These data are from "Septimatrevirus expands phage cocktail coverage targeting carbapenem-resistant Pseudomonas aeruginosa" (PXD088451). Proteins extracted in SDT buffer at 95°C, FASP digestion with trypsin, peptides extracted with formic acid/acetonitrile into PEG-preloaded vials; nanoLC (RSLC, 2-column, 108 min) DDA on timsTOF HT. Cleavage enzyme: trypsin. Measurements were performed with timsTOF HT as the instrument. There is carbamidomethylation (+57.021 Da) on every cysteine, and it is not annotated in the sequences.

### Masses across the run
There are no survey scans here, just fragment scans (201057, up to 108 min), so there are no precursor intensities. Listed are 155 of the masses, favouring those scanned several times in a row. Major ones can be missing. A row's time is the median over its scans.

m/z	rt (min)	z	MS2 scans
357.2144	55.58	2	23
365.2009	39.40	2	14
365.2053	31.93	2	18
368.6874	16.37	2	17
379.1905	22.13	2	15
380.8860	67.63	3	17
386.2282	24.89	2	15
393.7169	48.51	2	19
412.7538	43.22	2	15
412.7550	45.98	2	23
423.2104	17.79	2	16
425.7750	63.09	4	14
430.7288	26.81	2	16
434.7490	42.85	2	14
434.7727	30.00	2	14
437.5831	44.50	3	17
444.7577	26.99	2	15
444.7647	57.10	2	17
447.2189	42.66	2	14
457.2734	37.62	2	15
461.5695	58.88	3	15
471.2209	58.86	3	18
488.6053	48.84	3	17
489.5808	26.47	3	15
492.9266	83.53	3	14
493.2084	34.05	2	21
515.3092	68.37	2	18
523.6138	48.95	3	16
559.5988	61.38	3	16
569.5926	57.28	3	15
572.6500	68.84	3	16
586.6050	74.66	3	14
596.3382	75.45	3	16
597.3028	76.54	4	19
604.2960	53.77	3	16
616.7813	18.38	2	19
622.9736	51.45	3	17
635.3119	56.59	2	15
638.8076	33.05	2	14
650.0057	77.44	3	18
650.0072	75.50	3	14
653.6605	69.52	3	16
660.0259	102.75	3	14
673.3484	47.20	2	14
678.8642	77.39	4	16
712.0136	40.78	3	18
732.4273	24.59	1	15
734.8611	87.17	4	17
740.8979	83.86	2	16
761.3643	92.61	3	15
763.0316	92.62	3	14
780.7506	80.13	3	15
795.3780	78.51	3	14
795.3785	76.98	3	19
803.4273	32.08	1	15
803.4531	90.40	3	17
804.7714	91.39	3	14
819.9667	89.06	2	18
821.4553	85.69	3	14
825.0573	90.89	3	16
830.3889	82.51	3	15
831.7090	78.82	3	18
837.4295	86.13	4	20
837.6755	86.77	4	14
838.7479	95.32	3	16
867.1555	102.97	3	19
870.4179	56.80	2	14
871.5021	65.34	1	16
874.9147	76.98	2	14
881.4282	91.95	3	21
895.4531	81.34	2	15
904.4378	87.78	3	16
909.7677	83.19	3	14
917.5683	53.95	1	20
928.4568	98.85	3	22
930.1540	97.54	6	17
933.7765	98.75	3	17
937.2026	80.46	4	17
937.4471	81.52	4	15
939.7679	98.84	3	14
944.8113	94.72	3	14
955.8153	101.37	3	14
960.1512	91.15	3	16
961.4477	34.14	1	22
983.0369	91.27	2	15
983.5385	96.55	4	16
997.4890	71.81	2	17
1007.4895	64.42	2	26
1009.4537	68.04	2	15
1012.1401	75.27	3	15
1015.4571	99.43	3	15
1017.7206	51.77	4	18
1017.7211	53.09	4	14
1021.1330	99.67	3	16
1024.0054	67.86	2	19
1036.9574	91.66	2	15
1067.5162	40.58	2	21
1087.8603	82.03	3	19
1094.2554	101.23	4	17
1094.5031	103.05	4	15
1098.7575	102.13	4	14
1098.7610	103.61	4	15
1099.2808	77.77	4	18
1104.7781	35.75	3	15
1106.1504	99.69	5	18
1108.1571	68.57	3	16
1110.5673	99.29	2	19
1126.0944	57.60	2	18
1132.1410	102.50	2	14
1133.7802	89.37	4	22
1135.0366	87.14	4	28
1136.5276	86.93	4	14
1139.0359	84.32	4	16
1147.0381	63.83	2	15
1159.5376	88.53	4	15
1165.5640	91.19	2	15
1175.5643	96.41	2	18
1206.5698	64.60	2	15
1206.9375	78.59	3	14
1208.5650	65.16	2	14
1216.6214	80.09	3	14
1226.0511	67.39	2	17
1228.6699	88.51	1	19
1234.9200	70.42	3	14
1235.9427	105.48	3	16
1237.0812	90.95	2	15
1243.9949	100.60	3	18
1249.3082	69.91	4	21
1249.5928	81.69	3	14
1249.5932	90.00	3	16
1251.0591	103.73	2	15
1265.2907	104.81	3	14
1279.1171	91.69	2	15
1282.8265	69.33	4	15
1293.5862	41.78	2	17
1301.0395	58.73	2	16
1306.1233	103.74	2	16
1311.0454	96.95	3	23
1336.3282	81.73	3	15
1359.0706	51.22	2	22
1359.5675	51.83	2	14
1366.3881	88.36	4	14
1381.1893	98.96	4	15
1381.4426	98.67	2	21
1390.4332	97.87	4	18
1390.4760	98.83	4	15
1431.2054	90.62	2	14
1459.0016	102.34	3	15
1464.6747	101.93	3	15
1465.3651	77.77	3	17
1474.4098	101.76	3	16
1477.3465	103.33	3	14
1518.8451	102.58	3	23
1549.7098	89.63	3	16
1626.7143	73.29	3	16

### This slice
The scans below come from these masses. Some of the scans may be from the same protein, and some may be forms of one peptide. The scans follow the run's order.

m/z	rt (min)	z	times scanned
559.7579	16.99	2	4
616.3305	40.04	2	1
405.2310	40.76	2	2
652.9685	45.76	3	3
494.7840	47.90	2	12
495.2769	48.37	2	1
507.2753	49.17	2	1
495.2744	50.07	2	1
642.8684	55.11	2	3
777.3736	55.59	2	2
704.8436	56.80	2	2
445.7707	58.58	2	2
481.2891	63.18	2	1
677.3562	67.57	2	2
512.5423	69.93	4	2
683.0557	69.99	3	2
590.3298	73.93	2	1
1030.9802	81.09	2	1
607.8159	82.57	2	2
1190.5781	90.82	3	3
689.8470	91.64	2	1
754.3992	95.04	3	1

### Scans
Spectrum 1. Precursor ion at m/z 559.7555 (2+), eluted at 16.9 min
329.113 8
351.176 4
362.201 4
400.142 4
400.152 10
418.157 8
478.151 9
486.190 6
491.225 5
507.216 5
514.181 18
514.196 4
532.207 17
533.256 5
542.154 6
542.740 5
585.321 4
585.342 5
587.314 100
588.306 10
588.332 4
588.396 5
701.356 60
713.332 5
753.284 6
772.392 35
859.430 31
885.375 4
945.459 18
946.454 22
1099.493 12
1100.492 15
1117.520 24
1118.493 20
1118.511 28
Fragment ions: 362.201 = y4 | 587.314 = y6 +PQ | 701.356 = y7 +N | 351.176 = y7²⁺ | 772.392 = y8 +A | 859.430 = y9 +S | 946.454 = y10 +S | 418.157 = b5 | 532.207 = b6 +N | 885.375 = b10 | 329.113 = b4-H2O | 400.142 = b5-H2O | 514.196 = b6-H2O | 1118.511 = p
Likeliest peptide: DGSSANPQGASK (almost certain)

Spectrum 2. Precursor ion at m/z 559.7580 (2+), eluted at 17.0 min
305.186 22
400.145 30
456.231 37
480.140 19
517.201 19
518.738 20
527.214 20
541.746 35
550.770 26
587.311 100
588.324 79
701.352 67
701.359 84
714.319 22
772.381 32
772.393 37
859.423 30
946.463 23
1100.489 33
Same precursor as scan 1 and at about the same time. Recurring here: scan 1's y6, y7, y8, y9 and y10.
Fragment ions: 305.186 = y3 +ASK | 587.311 = y6 +PQG | 701.359 = y7 +N | 772.393 = y8 +A | 859.423 = y9 +S | 946.463 = y10 +S | 400.145 = b5-H2O
Likeliest peptide: DGSSANPQGASK (almost certain)

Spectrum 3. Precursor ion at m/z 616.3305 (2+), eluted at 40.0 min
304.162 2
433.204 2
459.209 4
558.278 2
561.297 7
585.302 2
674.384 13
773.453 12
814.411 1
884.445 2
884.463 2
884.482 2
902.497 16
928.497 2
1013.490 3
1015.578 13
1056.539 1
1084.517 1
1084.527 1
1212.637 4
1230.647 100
Fragment ions: 304.162 = y2 +ER | 433.204 = y3 +E | 561.297 = y4 +K | 674.384 = y5 +I | 773.453 = y6 +V | 902.497 = y7 +E | 1015.578 = y8 +I | 459.209 = b4 | 558.278 = b5 +V | 928.497 = b8 +IKE | 884.482 = y7-H2O
Likeliest peptide: SEIEVIKEER (almost certain)

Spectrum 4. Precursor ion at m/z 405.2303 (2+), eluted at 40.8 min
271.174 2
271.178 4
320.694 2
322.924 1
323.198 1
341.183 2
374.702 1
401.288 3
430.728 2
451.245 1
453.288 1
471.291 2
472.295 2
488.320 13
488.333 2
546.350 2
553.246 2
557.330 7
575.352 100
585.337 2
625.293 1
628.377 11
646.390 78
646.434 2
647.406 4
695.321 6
Fragment ions: 401.288 = y3 +ILR | 488.320 = y4 +S | 575.352 = y5 +S | 646.390 = y6 +A | 271.178 = y2-NH3 | 471.291 = y4-NH3 | 557.330 = y5-H2O | 628.377 = y6-H2O
Likeliest peptide: YASSILR (almost certain)

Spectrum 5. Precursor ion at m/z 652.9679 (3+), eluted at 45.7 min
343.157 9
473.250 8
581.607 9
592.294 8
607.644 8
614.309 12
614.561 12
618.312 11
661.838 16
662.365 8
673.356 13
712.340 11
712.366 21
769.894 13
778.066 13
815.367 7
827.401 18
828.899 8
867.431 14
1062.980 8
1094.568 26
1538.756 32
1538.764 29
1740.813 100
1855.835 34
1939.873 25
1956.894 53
Fragment ions: 473.250 = y4 | 673.356 = y6 +TV | 867.431 = y8 +GH | 1094.568 = y10 +NL | 661.838 = y12²⁺ +DI | 712.366 = y13²⁺ +T | 1538.756 = y14 +D | 769.894 = y14²⁺ | 827.401 = y15²⁺ +D | 1740.813 = y16 +S | 1855.835 = y17 +D | 1956.894 = p
Likeliest peptide: TDSDDTDINLGHTVNPSR (almost certain)

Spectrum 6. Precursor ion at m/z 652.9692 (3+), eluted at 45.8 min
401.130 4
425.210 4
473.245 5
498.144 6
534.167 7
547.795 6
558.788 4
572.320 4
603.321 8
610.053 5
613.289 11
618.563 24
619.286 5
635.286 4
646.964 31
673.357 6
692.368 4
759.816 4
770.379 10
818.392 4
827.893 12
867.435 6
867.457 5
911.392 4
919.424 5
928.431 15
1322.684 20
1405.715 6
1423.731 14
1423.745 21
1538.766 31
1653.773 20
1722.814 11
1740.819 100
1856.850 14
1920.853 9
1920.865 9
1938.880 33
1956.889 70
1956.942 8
The same precursor as scan 5 and at about the same time. Shared peaks include scan 5's y4, y6, y8, y14 and y16.
Fragment ions: 473.245 = y4 | 572.320 = y5 +V | 673.357 = y6 +T | 867.435 = y8 +GH | 547.795 = y10²⁺ +NL | 1322.684 = y12 +DI | 1423.731 = y13 +T | 1538.766 = y14 +D | 1653.773 = y15 +D | 1740.819 = y16 +S | 928.431 = y17²⁺ +D | 619.286 = y17³⁺ | 534.167 = b5 | 1405.715 = y13-H2O | 818.392 = y15-H2O²⁺ | 1722.814 = y16-H2O | 919.424 = y17-H2O²⁺ | 401.130 = b4-H2O | 646.964 = p-H2O³⁺ | 1956.889 = p
Likeliest peptide: TDSDDTDINLGHTVNPSR (almost certain)

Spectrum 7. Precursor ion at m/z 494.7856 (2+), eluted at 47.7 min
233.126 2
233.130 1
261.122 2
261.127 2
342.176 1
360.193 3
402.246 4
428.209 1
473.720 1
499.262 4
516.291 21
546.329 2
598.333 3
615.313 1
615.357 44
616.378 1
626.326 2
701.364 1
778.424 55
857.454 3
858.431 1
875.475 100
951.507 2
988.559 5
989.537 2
Fragment ions: 402.246 = y3 +QVR | 516.291 = y4 +N | 615.357 = y5 +V | 778.424 = y6 +Y | 875.475 = y7 +P | 499.262 = y4-NH3 | 598.333 = y5-NH3 | 988.559 = p | 233.130 = int(PY-CO) | 261.122 = int(PY) | 342.176 = int(VNQ) | 360.193 = int(PYV) | 701.364 = int(PYVNQV)
Likeliest peptide: IPYVNQVR (almost certain)

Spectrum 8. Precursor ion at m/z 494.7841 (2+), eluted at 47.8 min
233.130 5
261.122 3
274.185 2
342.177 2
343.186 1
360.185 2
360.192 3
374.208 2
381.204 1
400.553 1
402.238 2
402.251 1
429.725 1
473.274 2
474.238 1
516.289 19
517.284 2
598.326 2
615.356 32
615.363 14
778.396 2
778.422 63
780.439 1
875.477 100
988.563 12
Same precursor as scan 7 and at about the same time. Recurring here: that scan's y3, y4, y5, y6 and y7.
Fragment ions: 274.185 = y2 +VR | 402.251 = y3 +Q | 516.289 = y4 +N | 615.356 = y5 +V | 778.422 = y6 +Y | 875.477 = y7 +P | 374.208 = b3 +IPY | 473.274 = b4 +V | 598.326 = y5-NH3 | 381.204 = y6-NH3²⁺ | 429.725 = y7-NH3²⁺ | 988.563 = p | 233.130 = int(PY-CO) | 261.122 = int(PY) | 342.177 = int(VNQ) | 360.192 = int(PYV) | 474.238 = int(PYVN)
Likeliest peptide: IPYVNQVR (almost certain)

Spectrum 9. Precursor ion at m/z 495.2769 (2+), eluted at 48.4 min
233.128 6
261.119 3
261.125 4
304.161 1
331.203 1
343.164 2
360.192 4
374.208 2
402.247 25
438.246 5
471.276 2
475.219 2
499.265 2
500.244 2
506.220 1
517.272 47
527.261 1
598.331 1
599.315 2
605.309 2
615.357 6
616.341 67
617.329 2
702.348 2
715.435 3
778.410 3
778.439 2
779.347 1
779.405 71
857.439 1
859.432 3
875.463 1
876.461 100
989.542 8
Compared with scan 7, this peptide measures about 0.98 Da heavier. Recurring here: that scan's y3. Shifted by that mass: scan 7's y4 to 517.272, y5 to 616.341, y6 to 779.405, y7 to 876.461.
Fragment ions: 402.247 = y3 +QVR | 517.272 = y4 +N[+0.9840] | 616.341 = y5 +V | 779.405 = y6 +Y | 876.461 = y7 +P | 374.208 = b3 +IPY | 499.265 = y4-H2O | 500.244 = y4-NH3 | 599.315 = y5-NH3 | 859.432 = y7-NH3 | 989.542 = p | 233.128 = int(PY-CO) | 261.125 = int(PY) | 343.164 = int(VN[+0.9840]Q) | 360.192 = int(PYV) | 475.219 = int(PYVN[+0.9840]) | 702.348 = int(PYVN[+0.9840]QV)
Likeliest peptide: IPYVN[+0.9840]QVR (almost certain)

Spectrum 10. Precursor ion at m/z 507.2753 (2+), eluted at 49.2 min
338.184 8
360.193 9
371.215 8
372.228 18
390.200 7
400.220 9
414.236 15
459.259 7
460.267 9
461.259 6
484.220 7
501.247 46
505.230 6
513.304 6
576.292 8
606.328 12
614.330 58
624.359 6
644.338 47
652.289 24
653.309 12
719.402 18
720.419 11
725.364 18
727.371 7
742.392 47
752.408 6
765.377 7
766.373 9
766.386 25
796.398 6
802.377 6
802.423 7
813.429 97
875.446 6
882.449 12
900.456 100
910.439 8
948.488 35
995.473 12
Fragment ions: 338.184 = y2 +YR | 501.247 = y3 +Y | 614.330 = y4 +L | 742.392 = y5 +Q | 813.429 = y6 +A | 900.456 = y7 +S | 400.220 = b4 | 513.304 = b5 +L | 484.220 = y3-NH3 | 725.364 = y5-NH3 | 796.398 = y6-NH3 | 882.449 = y7-H2O | 372.228 = a4
Likeliest peptide: LSAQLYYR (almost certain)

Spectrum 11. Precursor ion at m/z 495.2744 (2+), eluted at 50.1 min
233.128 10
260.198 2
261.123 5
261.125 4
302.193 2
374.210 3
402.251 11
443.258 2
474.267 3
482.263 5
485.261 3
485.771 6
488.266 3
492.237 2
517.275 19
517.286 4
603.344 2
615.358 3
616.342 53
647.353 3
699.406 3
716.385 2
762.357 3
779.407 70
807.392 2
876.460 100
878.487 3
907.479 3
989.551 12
Same precursor as scan 9, but 2 min later. The peaks in common include scan 9's b3, y3, y4, y5, y6 and y7.
Fragment ions: 402.251 = y3 +QVR | 517.275 = y4 +N[+0.9840] | 616.342 = y5 +V | 779.407 = y6 +Y | 876.460 = y7 +P | 374.210 = b3 +IPY | 989.551 = p | 233.128 = int(PY-CO) | 261.125 = int(PY)
Likeliest peptide: IPYVN[+0.9840]QVR (almost certain)

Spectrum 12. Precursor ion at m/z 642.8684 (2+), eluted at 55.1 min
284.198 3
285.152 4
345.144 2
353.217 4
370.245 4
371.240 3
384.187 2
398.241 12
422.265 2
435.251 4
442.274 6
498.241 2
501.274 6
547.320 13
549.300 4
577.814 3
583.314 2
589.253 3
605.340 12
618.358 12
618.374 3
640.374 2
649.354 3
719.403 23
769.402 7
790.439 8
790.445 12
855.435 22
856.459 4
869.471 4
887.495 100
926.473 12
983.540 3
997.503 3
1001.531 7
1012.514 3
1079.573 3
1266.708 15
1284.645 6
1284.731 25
Fragment ions: 547.320 = y5 | 618.358 = y6 +A | 719.403 = y7 +T | 790.439 = y8 +A | 887.495 = y9 +P | 1001.531 = y10 +N | 501.274 = y10²⁺ | 284.198 = b3 +LGL | 398.241 = b4 +N | 371.240 = y3-H2O | 577.814 = y12-NH3²⁺ | 549.300 = b6-NH3 | 370.245 = a4 | 1284.731 = p | 384.187 = int(NPAT)
Likeliest peptide: LGLNPATAGTTIR (almost certain)

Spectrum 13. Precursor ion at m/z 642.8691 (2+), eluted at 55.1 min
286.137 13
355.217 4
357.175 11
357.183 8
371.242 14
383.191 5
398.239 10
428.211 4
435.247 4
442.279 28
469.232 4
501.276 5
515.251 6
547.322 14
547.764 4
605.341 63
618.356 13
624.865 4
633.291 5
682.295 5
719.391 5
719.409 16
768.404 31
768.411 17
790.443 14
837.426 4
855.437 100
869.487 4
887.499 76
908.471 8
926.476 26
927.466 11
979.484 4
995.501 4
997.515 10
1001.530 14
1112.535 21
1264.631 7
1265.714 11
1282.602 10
The same precursor as scan 12 and at about the same time. Shared peaks include scan 12's b4, y5, y6, y7, y8, y9, y10 and y10²⁺.
Fragment ions: 547.322 = y5 | 618.356 = y6 +A | 719.409 = y7 +T | 790.443 = y8 +A | 887.499 = y9 +P | 1001.530 = y10 +N | 501.276 = y10²⁺ | 398.239 = b4 | 997.515 = b11 | 371.242 = y3-H2O | 869.487 = y9-H2O | 435.247 = y9-H2O²⁺
Likeliest peptide: LGLNPATAGTTIR (almost certain)

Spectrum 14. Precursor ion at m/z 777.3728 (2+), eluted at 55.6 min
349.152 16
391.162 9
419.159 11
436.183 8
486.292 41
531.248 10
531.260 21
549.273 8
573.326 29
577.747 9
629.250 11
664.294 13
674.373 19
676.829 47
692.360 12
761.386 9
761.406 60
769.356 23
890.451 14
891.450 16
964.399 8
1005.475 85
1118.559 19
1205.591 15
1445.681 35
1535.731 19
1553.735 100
Fragment ions: 486.292 = y4 | 573.326 = y5 +S | 674.373 = y6 +T | 761.406 = y7 +S | 890.451 = y8 +E | 1005.475 = y9 +D | 1118.559 = y10 +L | 1205.591 = y11 +S | 676.829 = y12²⁺ +F | 349.152 = b3 +SNF | 436.183 = b4 +S | 549.273 = b5 +L | 664.294 = b6 +D | 419.159 = b4-NH3 | 531.260 = b5-H2O | 964.399 = b9-NH3 | 1553.735 = p
Likeliest peptide: SNFSLDESTSPELK (almost certain)

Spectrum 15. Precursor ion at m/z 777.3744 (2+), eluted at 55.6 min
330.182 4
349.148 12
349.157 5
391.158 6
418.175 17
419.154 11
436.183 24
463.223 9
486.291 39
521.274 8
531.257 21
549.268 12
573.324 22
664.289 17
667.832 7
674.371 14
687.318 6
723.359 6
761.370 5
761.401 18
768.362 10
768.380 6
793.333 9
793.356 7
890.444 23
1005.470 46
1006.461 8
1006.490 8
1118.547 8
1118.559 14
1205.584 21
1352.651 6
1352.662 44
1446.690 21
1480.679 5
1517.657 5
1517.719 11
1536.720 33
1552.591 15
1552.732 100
The same precursor as scan 14 and at about the same time. Recurring here: that scan's y4, y5, y6, y7, y8, y9, y10 and y11.
Fragment ions: 486.291 = y4 | 573.324 = y5 +S | 674.371 = y6 +T | 761.401 = y7 +S | 890.444 = y8 +E | 1005.470 = y9 +D | 1118.559 = y10 +L | 1205.584 = y11 +S | 1352.662 = y12 +F | 349.148 = b3 +SNF | 436.183 = b4 +S | 549.268 = b5 +L | 664.289 = b6 +D | 793.333 = b7 +E | 667.832 = y12-H2O²⁺ | 418.175 = b4-H2O | 419.154 = b4-NH3 | 531.257 = b5-H2O | 521.274 = a5 | 768.362 = p-H2O²⁺
Likeliest peptide: SNFSLDESTSPELK (almost certain)

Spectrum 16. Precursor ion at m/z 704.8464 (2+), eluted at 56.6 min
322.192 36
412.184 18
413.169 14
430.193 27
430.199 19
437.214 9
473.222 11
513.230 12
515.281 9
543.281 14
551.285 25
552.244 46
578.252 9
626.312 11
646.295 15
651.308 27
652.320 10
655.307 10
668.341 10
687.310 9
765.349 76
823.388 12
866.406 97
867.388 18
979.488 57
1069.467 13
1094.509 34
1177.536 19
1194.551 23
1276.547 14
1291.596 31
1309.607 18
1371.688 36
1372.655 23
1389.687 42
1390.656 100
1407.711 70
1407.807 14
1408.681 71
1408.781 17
Fragment ions: 322.192 = y2 +FR | 437.214 = y3 +D | 552.244 = y4 +D | 651.308 = y5 +V | 765.349 = y6 +N | 866.406 = y7 +T | 979.488 = y8 +L | 1094.509 = y9 +D | 1309.607 = y11 +NT | 655.307 = y11²⁺ | 430.193 = b4 | 543.281 = b5 +L | 1177.536 = y10-H2O | 1291.596 = y11-H2O | 646.295 = y11-H2O²⁺ | 412.184 = b4-H2O | 413.169 = b4-NH3 | 626.312 = b6-H2O | 1069.467 = b10-H2O | 515.281 = a5 | 1408.681 = p
Likeliest peptide: VNTDLTNVDDFR (highly likely)

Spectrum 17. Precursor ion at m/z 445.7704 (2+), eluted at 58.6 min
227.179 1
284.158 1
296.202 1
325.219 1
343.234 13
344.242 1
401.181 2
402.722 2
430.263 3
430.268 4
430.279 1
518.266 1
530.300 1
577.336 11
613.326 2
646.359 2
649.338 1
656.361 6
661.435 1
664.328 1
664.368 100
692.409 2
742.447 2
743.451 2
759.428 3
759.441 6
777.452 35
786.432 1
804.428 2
Fragment ions: 343.234 = y3 +PVK | 430.268 = y4 +S | 577.336 = y5 +F | 664.368 = y6 +S | 777.452 = y7 +L | 227.179 = b2 +IL | 646.359 = y6-H2O | 759.441 = y7-H2O | 530.300 = b5-H2O
Likeliest peptide: ILSFSPVK (almost certain)

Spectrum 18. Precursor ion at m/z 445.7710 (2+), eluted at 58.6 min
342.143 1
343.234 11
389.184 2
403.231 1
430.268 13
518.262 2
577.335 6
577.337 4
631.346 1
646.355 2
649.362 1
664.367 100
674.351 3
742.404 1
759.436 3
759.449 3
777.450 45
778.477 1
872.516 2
The same precursor as scan 17 and at about the same time. Recurring here: that scan's y3, y4, y5, y6 and y7.
Fragment ions: 343.234 = y3 +PVK | 430.268 = y4 +S | 577.335 = y5 +F | 664.367 = y6 +S | 777.450 = y7 +L | 646.355 = y6-H2O | 759.436 = y7-H2O
Likeliest peptide: ILSFSPVK (almost certain)

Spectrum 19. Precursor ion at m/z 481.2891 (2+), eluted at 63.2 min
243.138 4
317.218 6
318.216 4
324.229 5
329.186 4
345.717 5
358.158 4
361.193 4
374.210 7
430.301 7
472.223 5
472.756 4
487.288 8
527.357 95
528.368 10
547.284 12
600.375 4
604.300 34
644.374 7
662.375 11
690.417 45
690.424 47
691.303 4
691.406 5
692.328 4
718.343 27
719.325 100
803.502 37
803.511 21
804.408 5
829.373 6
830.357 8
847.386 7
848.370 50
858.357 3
Fragment ions: 317.218 = y3 +IGK | 430.301 = y4 +L | 527.357 = y5 +P | 690.417 = y6 +Y | 345.717 = y6²⁺ | 803.502 = y7 +L | 324.229 = int(PLI) | 374.210 = int(LYP) | 487.288 = int(LYPL)
Likeliest peptide: SALYPLIGK (almost certain)

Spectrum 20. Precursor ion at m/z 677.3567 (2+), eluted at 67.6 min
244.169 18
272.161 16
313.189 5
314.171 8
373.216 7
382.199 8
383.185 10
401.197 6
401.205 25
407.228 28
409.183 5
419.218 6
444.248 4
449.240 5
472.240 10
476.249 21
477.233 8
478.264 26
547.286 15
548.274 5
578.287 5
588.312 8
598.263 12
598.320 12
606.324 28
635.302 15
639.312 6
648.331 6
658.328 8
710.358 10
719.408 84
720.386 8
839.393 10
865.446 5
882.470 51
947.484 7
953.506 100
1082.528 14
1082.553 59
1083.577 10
Fragment ions: 244.169 = y2 +PK | 407.228 = y3 +Y | 478.264 = y4 +A | 606.324 = y5 +Q | 719.408 = y6 +L | 882.470 = y7 +Y | 953.506 = y8 +A | 1082.553 = y9 +E | 598.320 = y10²⁺ +L | 272.161 = b3 +SAL | 401.205 = b4 +E | 472.240 = b5 +A | 635.302 = b6 +Y | 947.484 = b9 +LQA | 865.446 = y7-NH3 | 444.248 = a5 | 313.189 = int(LQA) | 314.171 = int(ALE) | 476.249 = int(AYLQ) | 477.233 = int(LEAY)
Likeliest peptide: SALEAYLQAYPK (almost certain)

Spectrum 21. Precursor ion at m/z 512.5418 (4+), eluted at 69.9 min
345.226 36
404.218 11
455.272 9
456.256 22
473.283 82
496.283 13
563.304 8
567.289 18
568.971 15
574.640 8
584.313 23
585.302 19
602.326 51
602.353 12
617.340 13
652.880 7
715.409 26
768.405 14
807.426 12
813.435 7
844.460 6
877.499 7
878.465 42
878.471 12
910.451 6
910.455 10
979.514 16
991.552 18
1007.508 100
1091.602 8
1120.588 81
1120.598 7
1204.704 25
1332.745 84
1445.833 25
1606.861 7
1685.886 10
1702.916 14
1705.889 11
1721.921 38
Fragment ions: 345.226 = y3 +AVR | 473.283 = y4 +Q | 602.326 = y5 +E | 715.409 = y6 +L | 844.460 = y7 +E | 1721.921 = y15 | 574.640 = y15³⁺ | 602.353 = b11²⁺ | 1332.745 = b12 +E | 1445.833 = b13 +L | 1702.916 = b15 +EQ | 455.272 = y4-H2O | 456.256 = y4-NH3 | 584.313 = y5-H2O | 585.302 = y5-NH3 | 768.405 = y13-H2O²⁺ | 1606.861 = y14-H2O | 1685.886 = b15-NH3 | 878.471 = b16-H2O²⁺
Likeliest peptide: VLLPAHRPTFAELEQAVR (highly likely)

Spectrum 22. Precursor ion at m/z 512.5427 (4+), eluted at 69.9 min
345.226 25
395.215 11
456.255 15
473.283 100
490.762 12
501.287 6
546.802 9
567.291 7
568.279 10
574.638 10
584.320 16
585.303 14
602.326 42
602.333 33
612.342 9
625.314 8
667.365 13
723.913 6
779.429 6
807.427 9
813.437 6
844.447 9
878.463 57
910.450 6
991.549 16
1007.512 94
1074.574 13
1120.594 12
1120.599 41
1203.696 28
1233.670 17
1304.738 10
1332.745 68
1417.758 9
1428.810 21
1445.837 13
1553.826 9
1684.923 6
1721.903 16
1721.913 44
The same precursor as scan 21 and at about the same time. The peaks in common include scan 21's b12, b13, y3, y4, y5, y7, y15 and y15³⁺.
Fragment ions: 345.226 = y3 +AVR | 473.283 = y4 +Q | 602.326 = y5 +E | 844.447 = y7 +EL | 1553.826 = y13 | 1721.913 = y15 +PA | 574.638 = y15³⁺ | 612.342 = y16³⁺ +L | 1203.696 = b11 | 1332.745 = b12 +E | 1445.837 = b13 +L | 456.255 = y4-NH3 | 584.320 = y5-H2O | 585.303 = y5-NH3 | 1428.810 = b13-NH3 | 779.429 = b14-NH3²⁺ | 1684.923 = b15-H2O | 878.463 = b16-H2O²⁺
Likeliest peptide: VLLPAHRPTFAELEQAVR (highly likely)

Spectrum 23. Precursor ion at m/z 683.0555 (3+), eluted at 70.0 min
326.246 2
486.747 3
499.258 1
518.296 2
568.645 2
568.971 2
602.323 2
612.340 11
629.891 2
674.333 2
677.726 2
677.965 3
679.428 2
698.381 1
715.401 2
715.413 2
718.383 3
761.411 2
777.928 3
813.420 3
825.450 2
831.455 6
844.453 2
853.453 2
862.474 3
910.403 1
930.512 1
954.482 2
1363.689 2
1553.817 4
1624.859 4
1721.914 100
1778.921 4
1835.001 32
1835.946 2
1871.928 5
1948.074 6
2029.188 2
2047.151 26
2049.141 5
The same neutral mass as scan 22, at another charge and at about the same time. Shared peaks include that scan's y5, y7, y13, y15 and y16³⁺.
Fragment ions: 602.323 = y5 | 715.413 = y6 +L | 844.453 = y7 +E | 1553.817 = y13 | 1624.859 = y14 +A | 1721.914 = y15 +P | 1835.001 = y16 +L | 612.340 = y16³⁺ | 1948.074 = y17 +L | 326.246 = b3 +VLL | 698.381 = y6-NH3 | 2047.151 = p
Likeliest peptide: VLLPAHRPTFAELEQAVR (highly likely)

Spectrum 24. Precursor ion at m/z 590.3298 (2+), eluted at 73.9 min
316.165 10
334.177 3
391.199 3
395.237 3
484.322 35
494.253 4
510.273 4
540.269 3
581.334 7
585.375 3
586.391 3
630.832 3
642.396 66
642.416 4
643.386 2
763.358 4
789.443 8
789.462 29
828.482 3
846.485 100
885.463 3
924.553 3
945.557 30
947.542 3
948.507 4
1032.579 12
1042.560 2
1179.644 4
Fragment ions: 484.322 = y4 | 585.375 = y5 +T | 642.396 = y6 +G | 789.462 = y7 +F | 395.237 = y7²⁺ | 846.485 = y8 +G | 945.557 = y9 +V | 1032.579 = y10 +S | 334.177 = b3 +FSV | 391.199 = b4 +G | 828.482 = y8-H2O | 316.165 = b3-H2O | 581.334 = p-H2O²⁺
Likeliest peptide: FSVGFGTPLVR (almost certain)

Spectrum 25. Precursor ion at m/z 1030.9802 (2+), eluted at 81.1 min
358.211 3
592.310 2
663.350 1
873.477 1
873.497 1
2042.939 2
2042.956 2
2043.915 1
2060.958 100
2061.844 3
Fragment ions: 358.211 = y3 +PNK | 592.310 = y5 +SF | 663.350 = y6 +A | 873.477 = y8 +PI | 2060.958 = p
Likeliest peptide: VN[+0.9840]GYFCQGFNPIASFPNK (about even)

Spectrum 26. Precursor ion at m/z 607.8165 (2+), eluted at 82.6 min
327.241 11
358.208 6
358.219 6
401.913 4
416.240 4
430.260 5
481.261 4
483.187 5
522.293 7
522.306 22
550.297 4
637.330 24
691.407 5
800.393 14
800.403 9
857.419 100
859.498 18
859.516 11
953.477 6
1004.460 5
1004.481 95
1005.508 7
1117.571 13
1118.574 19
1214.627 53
Fragment ions: 522.306 = y4 | 637.330 = y5 +D | 800.393 = y6 +Y | 857.419 = y7 +G | 1004.481 = y8 +F | 1117.571 = y9 +L | 358.208 = b3 +PLF | 953.477 = b8 | 1214.627 = p | 483.187 = int(FGYD)
Likeliest peptide: PLFGYDFLSR (almost certain)

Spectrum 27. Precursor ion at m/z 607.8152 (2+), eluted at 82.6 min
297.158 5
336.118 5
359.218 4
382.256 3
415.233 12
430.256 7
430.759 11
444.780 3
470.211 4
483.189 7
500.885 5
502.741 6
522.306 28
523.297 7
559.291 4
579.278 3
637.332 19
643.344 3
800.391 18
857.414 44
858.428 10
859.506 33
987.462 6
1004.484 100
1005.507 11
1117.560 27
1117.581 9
Same precursor as scan 26 and at about the same time. The peaks in common include that scan's y4, y5, y6, y7, y8 and y9.
Fragment ions: 522.306 = y4 | 637.332 = y5 +D | 800.391 = y6 +Y | 857.414 = y7 +G | 1004.484 = y8 +F | 502.741 = y8²⁺ | 1117.560 = y9 +L | 559.291 = y9²⁺ | 415.233 = b4 | 987.462 = y8-NH3 | 336.118 = int(GYD) | 483.189 = int(FGYD)
Likeliest peptide: PLFGYDFLSR (almost certain)

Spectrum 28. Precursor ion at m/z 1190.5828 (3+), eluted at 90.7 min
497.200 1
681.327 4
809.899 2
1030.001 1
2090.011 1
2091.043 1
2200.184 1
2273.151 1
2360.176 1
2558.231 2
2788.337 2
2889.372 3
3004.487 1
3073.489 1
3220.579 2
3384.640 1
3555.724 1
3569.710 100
Fragment ions: 1030.001 = y18²⁺ | 2273.151 = y20 +TL | 2360.176 = y21 +S | 2788.337 = y25 | 2889.372 = y26 +T | 3073.489 = y28 +AL | 3220.579 = y29 +F | 497.200 = b4 | 681.327 = b6 +AL | 3569.710 = p
Likeliest peptide: ADYFALTDNAQSTLGGDLVEQDEFLLRPGEER (about even)

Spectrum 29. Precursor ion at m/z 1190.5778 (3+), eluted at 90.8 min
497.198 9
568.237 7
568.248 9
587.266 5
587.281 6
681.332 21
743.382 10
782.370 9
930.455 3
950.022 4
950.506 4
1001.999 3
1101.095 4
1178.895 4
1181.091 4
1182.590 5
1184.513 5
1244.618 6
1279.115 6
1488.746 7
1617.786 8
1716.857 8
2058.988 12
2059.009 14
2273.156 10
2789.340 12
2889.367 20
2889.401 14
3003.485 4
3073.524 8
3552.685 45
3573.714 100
Fragment ions: 587.281 = y5 | 743.382 = y6 +R | 1488.746 = y12 | 1617.786 = y13 +E | 1716.857 = y14 +V | 2059.009 = y18 | 2273.156 = y20 +TL | 1244.618 = y22²⁺ +QS | 2889.401 = y26 | 3073.524 = y28 +AL | 497.198 = b4 | 568.237 = b5 +A | 681.332 = b6 +L | 782.370 = b7 +T
Likeliest peptide: ADYFALTDNAQSTLGGDLVEQDEFLLRPGEER (highly likely)

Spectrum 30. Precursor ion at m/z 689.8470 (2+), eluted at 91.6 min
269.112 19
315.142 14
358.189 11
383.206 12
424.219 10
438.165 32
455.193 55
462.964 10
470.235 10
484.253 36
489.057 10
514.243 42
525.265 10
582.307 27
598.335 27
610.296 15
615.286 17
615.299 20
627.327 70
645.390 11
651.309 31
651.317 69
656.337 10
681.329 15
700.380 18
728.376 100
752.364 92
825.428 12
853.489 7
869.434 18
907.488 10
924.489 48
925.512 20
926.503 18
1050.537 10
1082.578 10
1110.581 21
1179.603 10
Fragment ions: 269.112 = y2 +SY | 455.193 = y3 +W | 651.317 = y5 +PV | 752.364 = y6 +T | 1179.603 = y9 +WQI | 514.243 = b5 | 627.327 = b6 +I | 728.376 = b7 +T | 825.428 = b8 +P | 924.489 = b9 +V | 1110.581 = b10 +W | 610.296 = b6-NH3 | 700.380 = a7 | 1082.578 = a10 | 681.329 = p-NH3²⁺ | 383.206 = int(PVW)
Likeliest peptide: AGAWQITPVWSY (almost certain)

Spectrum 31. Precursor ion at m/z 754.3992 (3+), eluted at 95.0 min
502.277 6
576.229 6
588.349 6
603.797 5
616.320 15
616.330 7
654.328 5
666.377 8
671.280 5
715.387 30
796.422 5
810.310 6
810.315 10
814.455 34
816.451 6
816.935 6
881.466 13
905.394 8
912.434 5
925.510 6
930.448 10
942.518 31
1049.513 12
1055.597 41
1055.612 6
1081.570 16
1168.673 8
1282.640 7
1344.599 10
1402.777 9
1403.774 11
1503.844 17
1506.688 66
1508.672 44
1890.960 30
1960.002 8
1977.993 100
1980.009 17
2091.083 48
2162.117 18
Fragment ions: 502.277 = y4 | 616.320 = y5 +N | 715.387 = y6 +V | 814.455 = y7 +V | 942.518 = y8 +Q | 1055.597 = y9 +L | 1168.673 = y10 +L | 666.377 = y11²⁺ +Y | 1402.777 = y12 +A | 1503.844 = y13 +T | 816.935 = y14²⁺ +E | 881.466 = y15²⁺ +E | 1890.960 = y16 +E | 1977.993 = y17 +S | 2091.083 = y18 +I | 2162.117 = y19 +A | 1081.570 = y19²⁺ | 930.448 = b9 | 1960.002 = y17-H2O | 912.434 = b9-H2O | 1049.513 = b19-NH3²⁺ | 1403.774 = y12+i
Likeliest peptide: VAISEEETAYLLQVVNAHFK (almost certain)

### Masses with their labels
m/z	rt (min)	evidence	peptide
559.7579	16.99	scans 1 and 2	DGSSANPQGASK
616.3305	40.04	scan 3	SEIEVIKEER
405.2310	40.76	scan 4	YASSILR
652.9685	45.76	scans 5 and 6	TDSDDTDINLGHTVNPSR
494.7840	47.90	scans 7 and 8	IPYVNQVR
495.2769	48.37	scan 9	IPYVN[+0.9840]QVR
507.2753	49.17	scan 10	LSAQLYYR
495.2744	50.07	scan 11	IPYVN[+0.9840]QVR
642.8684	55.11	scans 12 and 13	LGLNPATAGTTIR
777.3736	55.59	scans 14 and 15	SNFSLDESTSPELK
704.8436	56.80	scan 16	VNTDLTNVDDFR
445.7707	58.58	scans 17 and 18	ILSFSPVK
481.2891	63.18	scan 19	SALYPLIGK
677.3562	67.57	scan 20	SALEAYLQAYPK
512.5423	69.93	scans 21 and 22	VLLPAHRPTFAELEQAVR
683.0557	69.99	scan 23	VLLPAHRPTFAELEQAVR
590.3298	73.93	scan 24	FSVGFGTPLVR
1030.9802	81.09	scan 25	VN[+0.9840]GYFCQGFNPIASFPNK (only a guess)
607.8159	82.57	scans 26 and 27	PLFGYDFLSR
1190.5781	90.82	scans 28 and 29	ADYFALTDNAQSTLGGDLVEQDEFLLRPGEER
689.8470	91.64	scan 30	AGAWQITPVWSY
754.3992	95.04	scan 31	VAISEEETAYLLQVVNAHFK